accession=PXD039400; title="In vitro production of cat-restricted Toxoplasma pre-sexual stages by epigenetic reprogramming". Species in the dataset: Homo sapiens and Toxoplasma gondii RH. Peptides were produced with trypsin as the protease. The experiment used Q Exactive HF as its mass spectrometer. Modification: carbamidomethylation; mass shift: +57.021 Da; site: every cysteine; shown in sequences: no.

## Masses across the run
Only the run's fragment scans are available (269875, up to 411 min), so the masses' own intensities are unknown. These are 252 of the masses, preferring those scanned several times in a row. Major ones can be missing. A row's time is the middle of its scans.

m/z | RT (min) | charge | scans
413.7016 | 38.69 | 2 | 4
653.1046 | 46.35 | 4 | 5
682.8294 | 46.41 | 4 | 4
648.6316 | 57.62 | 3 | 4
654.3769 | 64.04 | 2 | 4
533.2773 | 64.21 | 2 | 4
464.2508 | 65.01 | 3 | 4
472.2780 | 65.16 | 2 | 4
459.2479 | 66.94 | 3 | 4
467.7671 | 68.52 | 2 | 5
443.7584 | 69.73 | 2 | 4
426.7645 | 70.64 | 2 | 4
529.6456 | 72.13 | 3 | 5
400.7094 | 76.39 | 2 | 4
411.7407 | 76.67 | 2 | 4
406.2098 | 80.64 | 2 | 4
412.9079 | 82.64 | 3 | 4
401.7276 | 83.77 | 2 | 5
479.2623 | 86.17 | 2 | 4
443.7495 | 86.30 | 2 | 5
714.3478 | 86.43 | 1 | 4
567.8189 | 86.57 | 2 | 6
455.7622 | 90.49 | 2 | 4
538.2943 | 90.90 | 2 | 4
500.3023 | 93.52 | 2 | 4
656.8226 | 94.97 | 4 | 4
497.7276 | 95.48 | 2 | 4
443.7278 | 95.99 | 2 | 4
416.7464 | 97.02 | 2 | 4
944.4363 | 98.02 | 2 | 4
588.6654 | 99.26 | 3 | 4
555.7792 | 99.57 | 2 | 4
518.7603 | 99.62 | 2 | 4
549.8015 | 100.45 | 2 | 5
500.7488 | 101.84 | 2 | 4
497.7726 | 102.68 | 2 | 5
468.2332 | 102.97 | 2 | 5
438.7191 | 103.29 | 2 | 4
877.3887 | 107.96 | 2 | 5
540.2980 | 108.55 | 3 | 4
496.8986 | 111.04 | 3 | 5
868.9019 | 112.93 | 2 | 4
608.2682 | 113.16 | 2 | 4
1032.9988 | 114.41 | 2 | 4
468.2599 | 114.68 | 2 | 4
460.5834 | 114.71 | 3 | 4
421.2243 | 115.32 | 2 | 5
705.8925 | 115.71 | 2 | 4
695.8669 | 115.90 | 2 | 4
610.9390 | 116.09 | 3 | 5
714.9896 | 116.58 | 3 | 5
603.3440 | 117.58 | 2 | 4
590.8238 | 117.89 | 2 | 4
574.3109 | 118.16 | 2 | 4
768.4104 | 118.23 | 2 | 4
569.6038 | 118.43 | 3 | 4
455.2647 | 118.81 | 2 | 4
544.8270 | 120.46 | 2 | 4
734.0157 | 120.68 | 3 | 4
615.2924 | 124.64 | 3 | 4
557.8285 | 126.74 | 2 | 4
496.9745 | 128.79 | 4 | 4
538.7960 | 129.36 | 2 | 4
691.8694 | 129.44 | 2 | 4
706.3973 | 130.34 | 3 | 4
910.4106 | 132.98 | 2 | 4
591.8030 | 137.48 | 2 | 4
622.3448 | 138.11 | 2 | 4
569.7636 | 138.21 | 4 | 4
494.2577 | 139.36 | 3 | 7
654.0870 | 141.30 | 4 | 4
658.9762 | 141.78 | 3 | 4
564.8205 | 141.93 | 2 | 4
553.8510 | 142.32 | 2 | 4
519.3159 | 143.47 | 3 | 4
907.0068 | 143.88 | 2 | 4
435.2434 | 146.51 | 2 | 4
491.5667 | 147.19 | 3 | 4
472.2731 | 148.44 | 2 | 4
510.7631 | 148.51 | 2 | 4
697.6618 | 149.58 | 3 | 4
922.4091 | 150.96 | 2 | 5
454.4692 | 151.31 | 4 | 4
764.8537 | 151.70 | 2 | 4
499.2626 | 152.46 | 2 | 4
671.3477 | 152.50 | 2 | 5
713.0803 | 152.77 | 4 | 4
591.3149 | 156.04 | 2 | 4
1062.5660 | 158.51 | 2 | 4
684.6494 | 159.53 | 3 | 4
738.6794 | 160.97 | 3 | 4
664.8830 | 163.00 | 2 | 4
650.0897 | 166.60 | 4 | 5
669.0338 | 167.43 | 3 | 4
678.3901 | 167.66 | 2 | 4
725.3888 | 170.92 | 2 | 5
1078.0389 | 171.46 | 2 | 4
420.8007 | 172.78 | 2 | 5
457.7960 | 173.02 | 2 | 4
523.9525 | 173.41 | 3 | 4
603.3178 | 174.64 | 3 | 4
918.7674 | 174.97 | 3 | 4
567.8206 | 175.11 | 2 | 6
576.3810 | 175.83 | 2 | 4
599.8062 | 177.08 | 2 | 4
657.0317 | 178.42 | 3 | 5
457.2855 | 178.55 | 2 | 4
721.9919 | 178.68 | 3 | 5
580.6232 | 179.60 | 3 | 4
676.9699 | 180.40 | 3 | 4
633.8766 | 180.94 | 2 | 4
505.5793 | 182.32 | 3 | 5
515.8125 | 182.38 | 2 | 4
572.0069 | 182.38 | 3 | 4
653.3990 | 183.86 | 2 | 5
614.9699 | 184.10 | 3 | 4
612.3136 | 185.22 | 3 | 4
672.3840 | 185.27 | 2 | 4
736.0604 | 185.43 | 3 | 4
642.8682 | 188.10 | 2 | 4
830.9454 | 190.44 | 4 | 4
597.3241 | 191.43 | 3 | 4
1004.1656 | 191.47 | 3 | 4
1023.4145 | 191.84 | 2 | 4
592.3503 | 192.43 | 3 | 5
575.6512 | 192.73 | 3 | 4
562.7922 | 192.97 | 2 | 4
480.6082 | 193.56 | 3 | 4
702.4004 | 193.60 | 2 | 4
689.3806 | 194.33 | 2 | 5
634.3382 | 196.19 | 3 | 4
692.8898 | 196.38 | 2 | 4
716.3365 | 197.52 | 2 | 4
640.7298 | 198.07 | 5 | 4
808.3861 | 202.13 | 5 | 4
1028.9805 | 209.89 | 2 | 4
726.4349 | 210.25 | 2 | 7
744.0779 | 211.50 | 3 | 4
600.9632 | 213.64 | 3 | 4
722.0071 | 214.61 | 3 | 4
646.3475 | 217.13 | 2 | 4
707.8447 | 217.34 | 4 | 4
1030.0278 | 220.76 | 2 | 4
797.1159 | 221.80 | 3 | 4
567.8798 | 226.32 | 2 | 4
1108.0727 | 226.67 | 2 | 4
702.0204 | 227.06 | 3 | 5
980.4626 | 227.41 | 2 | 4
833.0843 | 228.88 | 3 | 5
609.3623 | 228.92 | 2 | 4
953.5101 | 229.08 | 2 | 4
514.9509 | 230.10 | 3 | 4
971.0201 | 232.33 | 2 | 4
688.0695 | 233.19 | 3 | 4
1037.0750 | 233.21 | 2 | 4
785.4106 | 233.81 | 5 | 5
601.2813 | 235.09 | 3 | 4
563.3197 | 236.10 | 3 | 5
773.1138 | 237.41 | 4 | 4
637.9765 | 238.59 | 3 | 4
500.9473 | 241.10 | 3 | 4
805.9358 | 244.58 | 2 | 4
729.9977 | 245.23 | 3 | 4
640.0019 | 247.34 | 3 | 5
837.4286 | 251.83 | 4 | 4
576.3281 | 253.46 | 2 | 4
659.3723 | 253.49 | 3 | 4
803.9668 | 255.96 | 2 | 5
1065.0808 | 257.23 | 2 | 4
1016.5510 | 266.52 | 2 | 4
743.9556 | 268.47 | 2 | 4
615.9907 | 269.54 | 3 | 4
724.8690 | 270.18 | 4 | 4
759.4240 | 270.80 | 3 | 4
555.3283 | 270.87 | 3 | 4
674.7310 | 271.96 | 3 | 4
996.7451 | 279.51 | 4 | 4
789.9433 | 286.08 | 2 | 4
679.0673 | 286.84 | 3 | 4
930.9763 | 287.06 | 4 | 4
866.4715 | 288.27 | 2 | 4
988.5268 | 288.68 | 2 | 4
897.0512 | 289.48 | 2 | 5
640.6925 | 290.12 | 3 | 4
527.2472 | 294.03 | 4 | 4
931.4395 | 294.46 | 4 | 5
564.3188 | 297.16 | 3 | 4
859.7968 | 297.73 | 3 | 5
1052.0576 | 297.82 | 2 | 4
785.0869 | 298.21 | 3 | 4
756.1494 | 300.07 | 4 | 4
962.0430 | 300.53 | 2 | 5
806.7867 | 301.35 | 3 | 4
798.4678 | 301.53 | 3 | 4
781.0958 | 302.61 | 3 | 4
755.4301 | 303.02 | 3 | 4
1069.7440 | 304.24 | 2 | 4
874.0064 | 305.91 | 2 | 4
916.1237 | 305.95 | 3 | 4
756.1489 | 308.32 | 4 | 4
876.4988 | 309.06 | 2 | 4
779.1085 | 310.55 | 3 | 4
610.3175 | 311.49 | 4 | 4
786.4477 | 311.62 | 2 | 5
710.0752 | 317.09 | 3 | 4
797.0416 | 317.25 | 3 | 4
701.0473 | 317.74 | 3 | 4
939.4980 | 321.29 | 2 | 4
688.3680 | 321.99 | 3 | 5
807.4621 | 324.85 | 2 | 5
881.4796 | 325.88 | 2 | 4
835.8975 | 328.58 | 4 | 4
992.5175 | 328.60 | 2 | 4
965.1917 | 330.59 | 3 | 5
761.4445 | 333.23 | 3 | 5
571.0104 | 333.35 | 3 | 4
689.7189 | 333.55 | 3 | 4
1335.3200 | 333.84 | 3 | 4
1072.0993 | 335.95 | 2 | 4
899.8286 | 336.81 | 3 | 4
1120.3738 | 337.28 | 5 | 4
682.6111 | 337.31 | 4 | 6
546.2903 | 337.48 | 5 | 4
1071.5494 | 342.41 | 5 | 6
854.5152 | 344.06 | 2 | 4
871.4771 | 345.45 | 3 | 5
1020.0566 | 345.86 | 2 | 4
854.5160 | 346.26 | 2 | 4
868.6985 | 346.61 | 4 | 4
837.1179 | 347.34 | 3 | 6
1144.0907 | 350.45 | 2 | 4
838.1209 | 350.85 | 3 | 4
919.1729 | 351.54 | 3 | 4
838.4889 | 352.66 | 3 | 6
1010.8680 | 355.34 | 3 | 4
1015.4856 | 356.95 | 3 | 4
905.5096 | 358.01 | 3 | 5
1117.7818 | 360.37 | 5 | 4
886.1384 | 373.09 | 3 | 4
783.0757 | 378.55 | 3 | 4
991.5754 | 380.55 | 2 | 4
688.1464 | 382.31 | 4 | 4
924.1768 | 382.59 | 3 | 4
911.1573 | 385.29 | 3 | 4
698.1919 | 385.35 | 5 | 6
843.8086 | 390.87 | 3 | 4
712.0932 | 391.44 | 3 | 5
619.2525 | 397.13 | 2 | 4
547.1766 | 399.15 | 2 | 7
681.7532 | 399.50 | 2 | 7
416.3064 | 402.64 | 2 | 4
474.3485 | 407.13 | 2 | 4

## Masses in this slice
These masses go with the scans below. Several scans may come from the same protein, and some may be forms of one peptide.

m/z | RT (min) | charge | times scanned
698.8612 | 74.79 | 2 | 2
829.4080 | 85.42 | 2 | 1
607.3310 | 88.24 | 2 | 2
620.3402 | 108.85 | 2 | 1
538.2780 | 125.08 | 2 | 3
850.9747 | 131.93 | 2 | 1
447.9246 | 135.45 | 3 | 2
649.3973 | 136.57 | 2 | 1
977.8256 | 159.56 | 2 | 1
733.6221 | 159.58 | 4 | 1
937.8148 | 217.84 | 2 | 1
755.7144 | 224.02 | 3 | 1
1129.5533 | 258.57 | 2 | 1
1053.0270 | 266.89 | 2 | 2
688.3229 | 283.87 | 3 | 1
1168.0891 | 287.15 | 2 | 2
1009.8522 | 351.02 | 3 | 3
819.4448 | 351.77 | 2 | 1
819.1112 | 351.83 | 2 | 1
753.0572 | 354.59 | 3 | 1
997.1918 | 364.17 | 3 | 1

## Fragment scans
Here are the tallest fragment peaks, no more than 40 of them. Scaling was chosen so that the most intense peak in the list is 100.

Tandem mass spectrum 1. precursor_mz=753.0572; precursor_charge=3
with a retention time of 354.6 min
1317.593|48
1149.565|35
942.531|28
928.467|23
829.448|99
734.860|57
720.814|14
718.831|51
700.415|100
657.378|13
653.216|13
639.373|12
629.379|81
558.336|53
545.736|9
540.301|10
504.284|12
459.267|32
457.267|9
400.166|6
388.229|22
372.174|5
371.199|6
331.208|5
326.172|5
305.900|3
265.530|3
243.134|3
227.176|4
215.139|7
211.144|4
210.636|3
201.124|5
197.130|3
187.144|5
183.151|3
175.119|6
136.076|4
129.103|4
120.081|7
Candidates, best first:
1) TLLETVVGDEEELEAAVAGGVR, 99%
Peaks accounted for:
* 175.119 = y1
* 187.144 = a2
* 197.130 = b2-18
* 201.124 = TV internal
* 215.139 = b2
* 227.176 = LL internal
* 243.134 = LE internal
* 331.208 = y3
* 371.199 = y4-17
* 372.174 = EEL internal
* 388.229 = y4
* 457.267 = b4
* 459.267 = y5
* 540.301 = b5-18
* 558.336 = y6
* 629.379 = y7
* 639.373 = b6-18
* 657.378 = b6
* 700.415 = y8
* 829.448 = y9
* 942.531 = y10

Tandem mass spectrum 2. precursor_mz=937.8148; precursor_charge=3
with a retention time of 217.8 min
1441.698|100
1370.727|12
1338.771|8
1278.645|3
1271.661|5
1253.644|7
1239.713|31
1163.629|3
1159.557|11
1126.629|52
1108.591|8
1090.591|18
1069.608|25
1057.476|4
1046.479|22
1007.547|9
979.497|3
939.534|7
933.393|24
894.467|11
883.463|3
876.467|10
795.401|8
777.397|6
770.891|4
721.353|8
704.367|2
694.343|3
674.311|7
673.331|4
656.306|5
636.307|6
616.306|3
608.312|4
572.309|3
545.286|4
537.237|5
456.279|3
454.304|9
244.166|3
Candidates, best first:
1) VHIDATGTVLTYVPGQLLGSDEASPDR, 90%
Peaks accounted for:
* 656.306 = y6-18
* 674.311 = y6
* 694.343 = b7
* 721.353 = y14(2+)
* 770.891 = y15(2+)
* 777.397 = b8-18
* 795.401 = b8
* 876.467 = b9-18
* 883.463 = b17(2+)
* 894.467 = b9
* 933.393 = y9
* 1007.547 = b10
* 1046.479 = y10
* 1090.591 = b11-18
* 1108.591 = b11
* 1159.557 = y11
* 1253.644 = b12-18
* 1271.661 = b12
* 1370.727 = b13
* 1441.698 = y14
Probably mixed in: LFEM(ox)VLGPAAYNVPLPK/2 at m/z 938.01, with y2 244.166, y4 454.304, b4 537.237, b5 636.307, y10 1069.608, y11 1126.629, y12 1239.713, y13 1338.771

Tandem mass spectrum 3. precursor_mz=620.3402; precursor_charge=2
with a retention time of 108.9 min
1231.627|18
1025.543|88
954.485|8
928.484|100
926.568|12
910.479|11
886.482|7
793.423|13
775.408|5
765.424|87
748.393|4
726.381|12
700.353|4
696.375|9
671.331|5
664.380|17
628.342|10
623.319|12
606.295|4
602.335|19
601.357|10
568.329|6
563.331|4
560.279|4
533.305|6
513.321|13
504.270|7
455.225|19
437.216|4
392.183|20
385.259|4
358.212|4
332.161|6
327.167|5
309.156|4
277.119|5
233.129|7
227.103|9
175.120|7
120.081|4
Candidates, best first:
1) LTPYTTQFLR, 99%
Peaks accounted for:
* 120.081 = immonium F
* 175.120 = y1
* 504.270 = y8-18(2+)
* 563.331 = y4
* 664.380 = y5
* 748.393 = y6-17
* 765.424 = y6
* 910.479 = y7-18
* 928.484 = y7
* 1025.543 = y8

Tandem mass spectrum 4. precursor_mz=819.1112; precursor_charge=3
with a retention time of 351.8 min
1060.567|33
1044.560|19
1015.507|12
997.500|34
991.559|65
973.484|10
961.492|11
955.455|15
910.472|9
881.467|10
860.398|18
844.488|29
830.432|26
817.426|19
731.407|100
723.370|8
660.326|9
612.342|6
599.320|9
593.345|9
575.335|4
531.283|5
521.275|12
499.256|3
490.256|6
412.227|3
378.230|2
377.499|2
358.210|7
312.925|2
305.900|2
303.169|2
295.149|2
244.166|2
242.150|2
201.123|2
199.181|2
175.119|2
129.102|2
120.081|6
Candidates, best first:
1) QLHTIFTSSISTFFLPLYGGPK with an M+1 precursor, 90%
Peaks accounted for:
* 120.081 = immonium F
* 129.102 = y1-18
* 201.123 = SI internal
* 242.150 = b2
* 244.166 = y2
* 358.210 = y4
* 412.227 = b7-18(2+)
* 499.256 = b9-18(2+)
* 521.275 = y5
* 575.335 = b5-18
* 593.345 = b5
* 599.320 = b11-18(2+)
* 723.370 = b6-17
* 731.407 = y7
* 844.488 = y8
* 910.472 = b8-18
* 991.559 = y9
* 997.500 = b9-18
* 1015.507 = b9

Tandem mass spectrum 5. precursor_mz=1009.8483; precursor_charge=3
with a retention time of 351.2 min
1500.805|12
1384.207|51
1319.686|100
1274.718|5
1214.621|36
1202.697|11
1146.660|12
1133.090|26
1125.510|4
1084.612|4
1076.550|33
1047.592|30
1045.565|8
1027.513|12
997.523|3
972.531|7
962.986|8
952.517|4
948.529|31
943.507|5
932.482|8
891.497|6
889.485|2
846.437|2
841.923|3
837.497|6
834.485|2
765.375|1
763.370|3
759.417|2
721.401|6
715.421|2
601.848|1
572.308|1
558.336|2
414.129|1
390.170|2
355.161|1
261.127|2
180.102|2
Candidates, best first:
1) LM(ox)EPIYLVEIQCPEQVVGGIYGVLNR and a sodium ion in place of a proton (+21.982 Da), position not fixed by the fragments, 90%
Peaks accounted for:
* 261.127 = b2
* 355.161 = PEQ internal
* 390.170 = b3
* 558.336 = y5
* 721.401 = y6
* 763.370 = b6
* 834.485 = y7
* 891.497 = y8
* 948.529 = y9
* 1047.592 = y10
* 1076.550 = y19(2+)
* 1133.090 = y20(2+)
* 1146.660 = y11
* 1214.621 = y21(2+)
* 1274.718 = y12
* 1319.686 = y23(2+)
* 1384.207 = y24(2+)
* 1500.805 = y14

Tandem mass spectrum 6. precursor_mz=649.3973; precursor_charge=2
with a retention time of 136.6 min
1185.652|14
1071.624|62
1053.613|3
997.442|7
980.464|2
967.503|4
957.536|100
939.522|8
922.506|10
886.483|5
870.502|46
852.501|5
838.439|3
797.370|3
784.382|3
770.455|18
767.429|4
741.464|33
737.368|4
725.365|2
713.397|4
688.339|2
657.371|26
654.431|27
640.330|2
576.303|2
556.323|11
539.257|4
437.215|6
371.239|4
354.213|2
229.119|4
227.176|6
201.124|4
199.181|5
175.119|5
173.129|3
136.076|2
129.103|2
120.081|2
Candidates, best first:
1) LLLSTLTGQPVR, 99%
Peaks accounted for:
* 175.119 = y1
* 199.181 = a2
* 227.176 = b2
* 354.213 = y3-17
* 371.239 = y3
* 556.323 = y5
* 657.371 = y6
* 770.455 = y7
* 1053.613 = y10-18
* 1071.624 = y10
Probably mixed in: LDLSESPVAIVR/2 at m/z 649.87, with b2 229.119, y6 654.431, y7 741.464, y8 870.502, y9 957.536, y11 1185.652

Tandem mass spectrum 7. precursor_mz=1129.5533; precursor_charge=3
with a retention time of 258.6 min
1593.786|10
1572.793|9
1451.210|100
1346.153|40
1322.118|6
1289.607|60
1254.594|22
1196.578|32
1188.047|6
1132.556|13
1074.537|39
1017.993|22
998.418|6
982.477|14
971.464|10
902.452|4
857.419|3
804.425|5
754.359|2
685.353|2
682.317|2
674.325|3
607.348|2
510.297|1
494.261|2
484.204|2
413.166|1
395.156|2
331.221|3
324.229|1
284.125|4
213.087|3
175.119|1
Candidates, best first:
1) EAPDAPLLADEDIACLTPAEESFLLEQDRR with an M+2 precursor, 90%
Peaks accounted for:
* 175.119 = y1
* 213.087 = PD internal
* 284.125 = APD internal
* 324.229 = PLL internal
* 331.221 = y2
* 395.156 = b4-18
* 413.166 = b4
* 484.204 = b5
* 494.261 = PDAPL internal
* 607.348 = PDAPLL internal
* 902.452 = y15(2+)
* 982.477 = y16(2+)
* 1017.993 = y17(2+)
* 1074.537 = y18(2+)
* 1188.047 = y20-17(2+)
* 1196.578 = y20(2+)
* 1289.607 = y22(2+)
* 1346.153 = y23(2+)
* 1451.210 = y25(2+)
* 1572.793 = y13-17

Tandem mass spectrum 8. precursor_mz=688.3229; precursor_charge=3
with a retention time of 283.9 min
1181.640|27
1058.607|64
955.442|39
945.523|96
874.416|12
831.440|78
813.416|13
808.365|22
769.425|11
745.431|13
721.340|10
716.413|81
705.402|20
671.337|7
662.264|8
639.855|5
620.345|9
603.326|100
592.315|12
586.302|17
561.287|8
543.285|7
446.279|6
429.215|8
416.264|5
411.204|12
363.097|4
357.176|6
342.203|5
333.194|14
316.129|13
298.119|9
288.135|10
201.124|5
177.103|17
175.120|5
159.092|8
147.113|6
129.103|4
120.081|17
Candidates, best first: unidentified

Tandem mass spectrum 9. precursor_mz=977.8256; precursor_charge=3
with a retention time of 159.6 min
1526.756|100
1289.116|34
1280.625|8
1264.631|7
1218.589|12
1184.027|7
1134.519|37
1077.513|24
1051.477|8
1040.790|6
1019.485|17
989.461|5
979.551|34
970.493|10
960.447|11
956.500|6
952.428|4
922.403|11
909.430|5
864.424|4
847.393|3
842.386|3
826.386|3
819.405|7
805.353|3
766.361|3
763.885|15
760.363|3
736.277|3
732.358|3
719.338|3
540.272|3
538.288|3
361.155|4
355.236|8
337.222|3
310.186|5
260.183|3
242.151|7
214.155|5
Candidates, best first:
1) QLLPLVDDGYYQPSESRPPTHLDYK, 90%
Peaks accounted for:
* 214.155 = a2
* 242.151 = b2
* 337.222 = b3-18
* 355.236 = b3
* 538.288 = y4
* 763.885 = y13(2+)
* 819.405 = y14-17(2+)
* 909.430 = y15(2+)
* 970.493 = y8
* 1019.485 = y17(2+)
* 1134.519 = y19(2+)
* 1184.027 = y20(2+)
* 1280.625 = y22-17(2+)
* 1289.116 = y22(2+)
* 1526.756 = y13

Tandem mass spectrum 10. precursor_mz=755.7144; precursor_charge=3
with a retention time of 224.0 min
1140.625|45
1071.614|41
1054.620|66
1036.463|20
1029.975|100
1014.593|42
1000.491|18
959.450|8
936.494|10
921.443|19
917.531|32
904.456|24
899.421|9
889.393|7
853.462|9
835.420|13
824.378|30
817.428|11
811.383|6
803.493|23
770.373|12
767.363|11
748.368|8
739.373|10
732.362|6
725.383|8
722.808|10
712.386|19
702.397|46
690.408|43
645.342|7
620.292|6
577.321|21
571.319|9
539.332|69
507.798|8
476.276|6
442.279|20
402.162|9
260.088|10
Candidates, best first:
1) KIW(diox)CFGPDGTGPNILTDITK, 85%
Peaks accounted for:
* 476.276 = y4
* 507.798 = y9(2+)
* 577.321 = y5
* 620.292 = b4
* 690.408 = y6
* 712.386 = y14-18(2+)
* 767.363 = b5
* 803.493 = y7
* 824.378 = b6
* 917.531 = y8
* 921.443 = b7
* 1000.491 = b18-18(2+)
* 1014.593 = y9
* 1036.463 = b8
* 1071.614 = y10

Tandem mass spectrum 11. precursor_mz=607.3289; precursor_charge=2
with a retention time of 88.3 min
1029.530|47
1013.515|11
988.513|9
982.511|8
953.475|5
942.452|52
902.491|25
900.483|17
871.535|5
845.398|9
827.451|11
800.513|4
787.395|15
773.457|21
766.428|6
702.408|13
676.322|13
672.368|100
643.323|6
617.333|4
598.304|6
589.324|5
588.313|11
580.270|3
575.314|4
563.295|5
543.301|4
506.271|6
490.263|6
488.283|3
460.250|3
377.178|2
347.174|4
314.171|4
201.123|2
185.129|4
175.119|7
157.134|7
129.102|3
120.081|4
Candidates, best first:
1) AIELDPSLEAR, 99%
Peaks accounted for:
* 157.134 = a2
* 175.119 = y1
* 185.129 = b2
* 201.123 = SL internal
* 314.171 = b3
* 488.283 = y4
* 563.295 = y10-17(2+)
* 575.314 = y5
* 672.368 = y6
* 787.395 = y7
* 900.483 = y8
* 1029.530 = y9

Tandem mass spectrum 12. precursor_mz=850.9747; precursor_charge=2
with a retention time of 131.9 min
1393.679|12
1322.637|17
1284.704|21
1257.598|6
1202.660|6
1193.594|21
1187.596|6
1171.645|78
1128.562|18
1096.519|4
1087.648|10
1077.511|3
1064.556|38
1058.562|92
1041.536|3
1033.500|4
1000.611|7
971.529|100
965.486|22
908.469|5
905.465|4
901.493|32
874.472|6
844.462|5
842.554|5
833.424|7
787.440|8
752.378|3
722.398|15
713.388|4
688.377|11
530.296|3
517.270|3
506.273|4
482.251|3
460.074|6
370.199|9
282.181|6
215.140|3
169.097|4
Candidates, best first:
1) FTPAILSPSVAVSQQR, 90%
Peaks accounted for:
* 169.097 = PA internal
* 282.181 = PAI internal
* 530.296 = b5
* 688.377 = y6
* 787.440 = y7
* 874.472 = y8
* 971.529 = y9
* 1041.536 = y10-17
* 1058.562 = y10
* 1171.645 = y11
Probably mixed in: EIAEEYGGVM(ox)VSFPR/2 at m/z 850.41, with y4 506.273, y6 752.378, y8 908.469, y9 965.486, y11 1257.598

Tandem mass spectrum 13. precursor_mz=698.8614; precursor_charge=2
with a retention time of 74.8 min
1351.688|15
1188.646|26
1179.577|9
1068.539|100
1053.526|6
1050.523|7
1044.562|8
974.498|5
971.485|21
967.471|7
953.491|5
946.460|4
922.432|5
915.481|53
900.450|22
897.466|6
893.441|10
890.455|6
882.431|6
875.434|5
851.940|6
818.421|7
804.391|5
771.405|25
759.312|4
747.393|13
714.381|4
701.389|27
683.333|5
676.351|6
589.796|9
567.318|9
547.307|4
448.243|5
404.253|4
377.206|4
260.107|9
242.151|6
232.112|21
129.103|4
Candidates, best first:
1) VTQPAEGFYSGIK, 99%
Peaks accounted for:
* 129.103 = y1-18
* 377.206 = y7-18(2+)
* 404.253 = y4
* 567.318 = y5
* 589.796 = y11-18(2+)
* 683.333 = b7
* 714.381 = y6
* 771.405 = y7
* 882.431 = y8-18
* 900.450 = y8
* 953.491 = y9-18
* 971.485 = y9
* 1050.523 = y10-18
* 1068.539 = y10
* 1179.577 = y11-17
Probably mixed in: CVIQVAAYGSKPAAEVATEK/3 at m/z 698.03, with b2 260.107, y4 448.243, y5 547.307, y6 676.351, y7 747.393, y9 915.481

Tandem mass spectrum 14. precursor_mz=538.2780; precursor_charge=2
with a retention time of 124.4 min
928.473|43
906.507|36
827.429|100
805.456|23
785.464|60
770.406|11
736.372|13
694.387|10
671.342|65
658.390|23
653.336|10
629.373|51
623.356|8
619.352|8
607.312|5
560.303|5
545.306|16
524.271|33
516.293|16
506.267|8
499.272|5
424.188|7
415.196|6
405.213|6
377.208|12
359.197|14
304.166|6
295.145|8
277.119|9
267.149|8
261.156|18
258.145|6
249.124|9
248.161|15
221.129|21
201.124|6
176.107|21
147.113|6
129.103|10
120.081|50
Candidates, best first:
1) FTGVFFETK, 99%
Peaks accounted for:
* 120.081 = immonium F
* 129.103 = y1-18
* 147.113 = y1
* 221.129 = a2
* 248.161 = y2
* 249.124 = b2
* 258.145 = TGV internal
* 267.149 = FF-28 internal
* 277.119 = FE internal
* 295.145 = FF internal
* 304.166 = GVF internal
* 359.197 = y3-18
* 377.208 = y3
* 405.213 = b4
* 424.188 = FFE internal
* 506.267 = y4-18
* 524.271 = y4
* 653.336 = y5-18
* 671.342 = y5
* 770.406 = y6
* 827.429 = y7
* 928.473 = y8

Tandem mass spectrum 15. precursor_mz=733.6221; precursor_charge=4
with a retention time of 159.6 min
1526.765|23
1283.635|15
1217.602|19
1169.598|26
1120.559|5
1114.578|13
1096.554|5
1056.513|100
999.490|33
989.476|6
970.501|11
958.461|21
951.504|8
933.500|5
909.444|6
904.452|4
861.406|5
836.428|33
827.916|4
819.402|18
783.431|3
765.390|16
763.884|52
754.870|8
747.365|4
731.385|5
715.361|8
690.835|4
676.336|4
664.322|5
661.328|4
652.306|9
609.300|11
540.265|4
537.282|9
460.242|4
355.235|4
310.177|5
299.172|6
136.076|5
The same neutral mass as scan 9, in a different charge state and at about the same time. The peaks in common include scan 9's b3, y8, y13, y13(2+) and y15(2+).
Candidates, best first:
1) QLLPLVDDGYYQPSESRPPTHLDYK, 90%
Peaks accounted for:
* 136.076 = immonium Y
* 310.177 = y2
* 355.235 = b3
* 540.265 = PLVDD internal
* 661.328 = PPTHLD internal
* 715.361 = y12(2+)
* 763.884 = y13(2+)
* 819.402 = y14-17(2+)
* 827.916 = y14(2+)
* 836.428 = b22(3+)
* 909.444 = y15(2+)
* 933.500 = b9-18
* 970.501 = y8
* 1114.578 = b10
* 1120.559 = b20-17(2+)
* 1526.765 = y13
Probably mixed in: ALNLGYALDYAQR/2 at m/z 734.38, with b3 299.172, y4 537.282, y5 652.306, y6 765.390, y8 999.490, y9 1056.513, y10 1169.598, y11 1283.635

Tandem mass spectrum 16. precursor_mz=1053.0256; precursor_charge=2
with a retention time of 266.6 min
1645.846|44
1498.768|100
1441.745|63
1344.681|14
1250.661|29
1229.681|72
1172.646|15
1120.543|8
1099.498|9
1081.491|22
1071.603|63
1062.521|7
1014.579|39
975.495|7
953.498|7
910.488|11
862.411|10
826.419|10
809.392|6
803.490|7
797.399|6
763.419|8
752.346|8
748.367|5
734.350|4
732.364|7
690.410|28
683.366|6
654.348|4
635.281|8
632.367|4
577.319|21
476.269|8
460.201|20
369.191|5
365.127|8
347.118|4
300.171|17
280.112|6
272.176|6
Relative to scan 10, this peptide measures about 160.08 Da lighter. The peaks in common include that scan's y4, y5, y6, y7, y9 and y10. Moved by the same mass: that scan's b4 to 460.201 (b3 here).
Candidates, best first:
1) IWCFGPDGTGPNILTDITK, 99%
Peaks accounted for:
* 272.176 = a2
* 300.171 = b2
* 347.118 = WC internal
* 365.127 = CFG internal
* 460.201 = b3
* 476.269 = y4
* 577.319 = y5
* 654.348 = PNILTD internal
* 690.410 = y6
* 803.490 = y7
* 1014.579 = y9
* 1071.603 = y10
* 1172.646 = y11
* 1229.681 = y12
* 1344.681 = y13
* 1441.745 = y14
* 1498.768 = y15
* 1645.846 = y16

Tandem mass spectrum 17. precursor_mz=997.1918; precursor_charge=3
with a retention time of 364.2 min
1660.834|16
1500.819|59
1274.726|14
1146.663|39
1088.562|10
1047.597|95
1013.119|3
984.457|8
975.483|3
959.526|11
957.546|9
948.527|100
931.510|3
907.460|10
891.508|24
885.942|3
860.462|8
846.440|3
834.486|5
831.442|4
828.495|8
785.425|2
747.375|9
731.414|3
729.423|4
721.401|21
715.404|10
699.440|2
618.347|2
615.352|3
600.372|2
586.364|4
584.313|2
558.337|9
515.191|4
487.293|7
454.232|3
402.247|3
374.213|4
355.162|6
Against scan 5, this peptide measures about 37.97 Da lighter. The peaks in common include scan 5's y6, y7, y8, y9, y10, y11, y12 and y14.
Candidates, best first:
1) LMEPIYLVEIQCPEQVVGGIYGVLNR, 99%
Peaks accounted for:
* 355.162 = PEQ internal
* 402.247 = y3
* 454.232 = PEQV internal
* 487.293 = PIYL internal
* 515.191 = QCPE internal
* 558.337 = y5
* 584.313 = b5
* 586.364 = PIYLV internal
* 715.404 = PIYLVE internal
* 721.401 = y6
* 747.375 = b6
* 834.486 = y7
* 860.462 = b7
* 891.508 = y8
* 931.510 = y9-17
* 948.527 = y9
* 959.526 = b8
* 1047.597 = y10
* 1088.562 = b9
* 1146.663 = y11
* 1274.726 = y12
* 1500.819 = y14

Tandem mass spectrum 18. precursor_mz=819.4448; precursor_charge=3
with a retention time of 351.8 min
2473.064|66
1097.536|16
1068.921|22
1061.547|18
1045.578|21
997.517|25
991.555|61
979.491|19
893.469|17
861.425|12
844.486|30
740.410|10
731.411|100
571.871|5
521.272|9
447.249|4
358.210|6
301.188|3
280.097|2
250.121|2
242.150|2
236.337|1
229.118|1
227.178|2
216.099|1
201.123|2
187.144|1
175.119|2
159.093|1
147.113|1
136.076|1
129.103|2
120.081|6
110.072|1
Candidates, best first:
1) QLHTIFTSSISTFFLPLYGGPK with an M+2 precursor, 90%
Peaks accounted for:
* 110.072 = immonium H
* 120.081 = immonium F
* 129.103 = y1-18
* 136.076 = immonium Y
* 147.113 = y1
* 201.123 = SI internal
* 242.150 = b2
* 301.188 = y3
* 358.210 = y4
* 521.272 = y5
* 731.411 = y7
* 740.410 = b6
* 844.486 = y8
* 991.555 = y9
* 997.517 = b9-18

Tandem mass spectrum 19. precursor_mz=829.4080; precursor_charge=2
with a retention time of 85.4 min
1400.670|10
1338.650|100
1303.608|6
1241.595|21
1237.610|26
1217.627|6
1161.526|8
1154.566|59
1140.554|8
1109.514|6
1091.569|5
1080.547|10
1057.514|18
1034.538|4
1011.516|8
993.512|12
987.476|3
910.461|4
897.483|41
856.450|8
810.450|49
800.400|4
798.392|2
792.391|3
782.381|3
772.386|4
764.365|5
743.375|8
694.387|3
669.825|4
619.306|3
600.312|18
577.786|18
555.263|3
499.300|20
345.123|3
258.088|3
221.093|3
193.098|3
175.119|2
Candidates, best first:
1) GYVPSPCSPLPVNDR, 99%
Peaks accounted for:
* 175.119 = y1
* 193.098 = a2
* 221.093 = b2
* 345.123 = SPC internal
* 555.263 = PCSPL internal
* 577.786 = y10(2+)
* 600.312 = y5
* 669.825 = y12(2+)
* 810.450 = y7
* 897.483 = y8
* 1057.514 = y9
* 1154.566 = y10
* 1241.595 = y11
* 1338.650 = y12

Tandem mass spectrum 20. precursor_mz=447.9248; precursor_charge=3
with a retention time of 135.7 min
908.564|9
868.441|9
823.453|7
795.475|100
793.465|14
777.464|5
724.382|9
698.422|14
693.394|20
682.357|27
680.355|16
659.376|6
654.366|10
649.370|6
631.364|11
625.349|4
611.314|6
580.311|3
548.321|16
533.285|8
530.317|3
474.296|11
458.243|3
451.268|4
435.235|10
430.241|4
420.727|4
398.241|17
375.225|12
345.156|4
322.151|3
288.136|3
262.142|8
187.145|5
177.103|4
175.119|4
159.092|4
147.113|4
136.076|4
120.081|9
Candidates, best first:
1) AGGFTLPSHLLTK, 90%
Peaks accounted for:
* 120.081 = immonium F
* 147.113 = y1
* 322.151 = PSH internal
* 398.241 = y7(2+)
* 435.235 = LPSH internal
* 451.268 = SHLL internal
* 548.321 = PSHLL internal
* 649.370 = PSHLLT internal
* 698.422 = y6
* 777.464 = y7-18
* 795.475 = y7
* 868.441 = b9
* 908.564 = y8

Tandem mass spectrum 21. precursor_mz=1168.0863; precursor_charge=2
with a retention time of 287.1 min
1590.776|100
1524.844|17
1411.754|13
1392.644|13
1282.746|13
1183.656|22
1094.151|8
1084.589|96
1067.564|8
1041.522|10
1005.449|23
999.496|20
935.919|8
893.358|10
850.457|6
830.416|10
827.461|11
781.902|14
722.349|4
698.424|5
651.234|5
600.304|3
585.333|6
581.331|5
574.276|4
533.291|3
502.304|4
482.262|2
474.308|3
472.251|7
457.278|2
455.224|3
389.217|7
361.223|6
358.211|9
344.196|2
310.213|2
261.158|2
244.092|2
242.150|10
Candidates, best first: unknown

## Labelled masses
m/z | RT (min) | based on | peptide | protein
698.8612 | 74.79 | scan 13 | VTQPAEGFYSGIK | Uncharacterized protein (B9Q6V9)
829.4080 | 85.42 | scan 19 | GYVPSPCSPLPVNDR | Putative transmembrane protein (B9Q1A5)
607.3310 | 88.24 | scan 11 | AIELDPSLEAR | TPR domain-containing protein (B6KGV4)
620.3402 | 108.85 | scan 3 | LTPYTTQFLR | 18S rRNA biogenesis protein RCL1 protein (B9PGJ4)
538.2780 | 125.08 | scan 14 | FTGVFFETK | Putative transmembrane protein (B9Q1A5)
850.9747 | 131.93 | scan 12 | FTPAILSPSVAVSQQR | Uncharacterized protein (B9Q6V9)
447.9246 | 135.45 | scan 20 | AGGFTLPSHLLTK | Putative transmembrane protein (B9Q1A5)
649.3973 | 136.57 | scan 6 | LLLSTLTGQPVR | 18S rRNA biogenesis protein RCL1 protein (B9PGJ4)
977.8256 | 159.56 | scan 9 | QLLPLVDDGYYQPSESRPPTHLDYK | Putative transmembrane protein (B9Q1A5)
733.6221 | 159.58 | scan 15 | QLLPLVDDGYYQPSESRPPTHLDYK | Putative transmembrane protein (B9Q1A5)
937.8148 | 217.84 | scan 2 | VHIDATGTVLTYVPGQLLGSDEASPDR | 18S rRNA biogenesis protein RCL1 protein (B9PGJ4)
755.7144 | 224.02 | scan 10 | KIW(diox)CFGPDGTGPNILTDITK | EEF2
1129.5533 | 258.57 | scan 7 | EAPDAPLLADEDIACLTPAEESFLLEQDRR with an M+2 precursor | TPR domain-containing protein (B6KGV4)
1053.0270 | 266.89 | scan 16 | IWCFGPDGTGPNILTDITK | EEF2
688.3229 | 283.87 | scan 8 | unknown | -
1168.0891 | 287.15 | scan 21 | unknown | -
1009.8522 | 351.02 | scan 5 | LM(ox)EPIYLVEIQCPEQVVGGIYGVLNR, carrying a sodium ion in place of a proton (+21.982 Da) at an undetermined site | EEF2
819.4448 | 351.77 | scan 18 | QLHTIFTSSISTFFLPLYGGPK with an M+2 precursor | TPR domain-containing protein (B6KGV4)
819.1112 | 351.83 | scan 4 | QLHTIFTSSISTFFLPLYGGPK with an M+1 precursor | TPR domain-containing protein (B6KGV4)
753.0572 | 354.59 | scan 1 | TLLETVVGDEEELEAAVAGGVR | TPR domain-containing protein (B6KGV4)
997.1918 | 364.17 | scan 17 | LMEPIYLVEIQCPEQVVGGIYGVLNR | EEF2

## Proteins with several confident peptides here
- Scans 1, 4, 7, 11 and 18: 4 peptides of TPR domain-containing protein (BN1205_004910, B6KGV4, Toxoplasma gondii). These scans cover residues 23-44, 88-109, 217-246 and 804-814 of its 888 residues.
- Scans 2, 3 and 6: 3 peptides of 18S rRNA biogenesis protein RCL1 protein (BN1205_023250, B9PGJ4, Toxoplasma gondii). These scans cover residues 16-27, 63-89 and 394-403 of its 442 residues.
- Scans 5, 10, 16 and 17: 3 peptides of Elongation factor 2 (EEF2, P13639, Homo sapiens). These scans cover residues 648-667 and 740-765 of its 858 residues.
- Scans 9, 14, 15, 19 and 20: 4 peptides of Putative transmembrane protein (BN1205_080470, B9Q1A5, Toxoplasma gondii). These scans cover residues 60-74, 102-110, 171-183 and 188-212 of its 451 residues.
- Scans 12 and 13: 2 peptides of Uncharacterized protein (BN1205_063400, B9Q6V9, Toxoplasma gondii). These scans cover residues 111-126 and 176-188 of its 632 residues.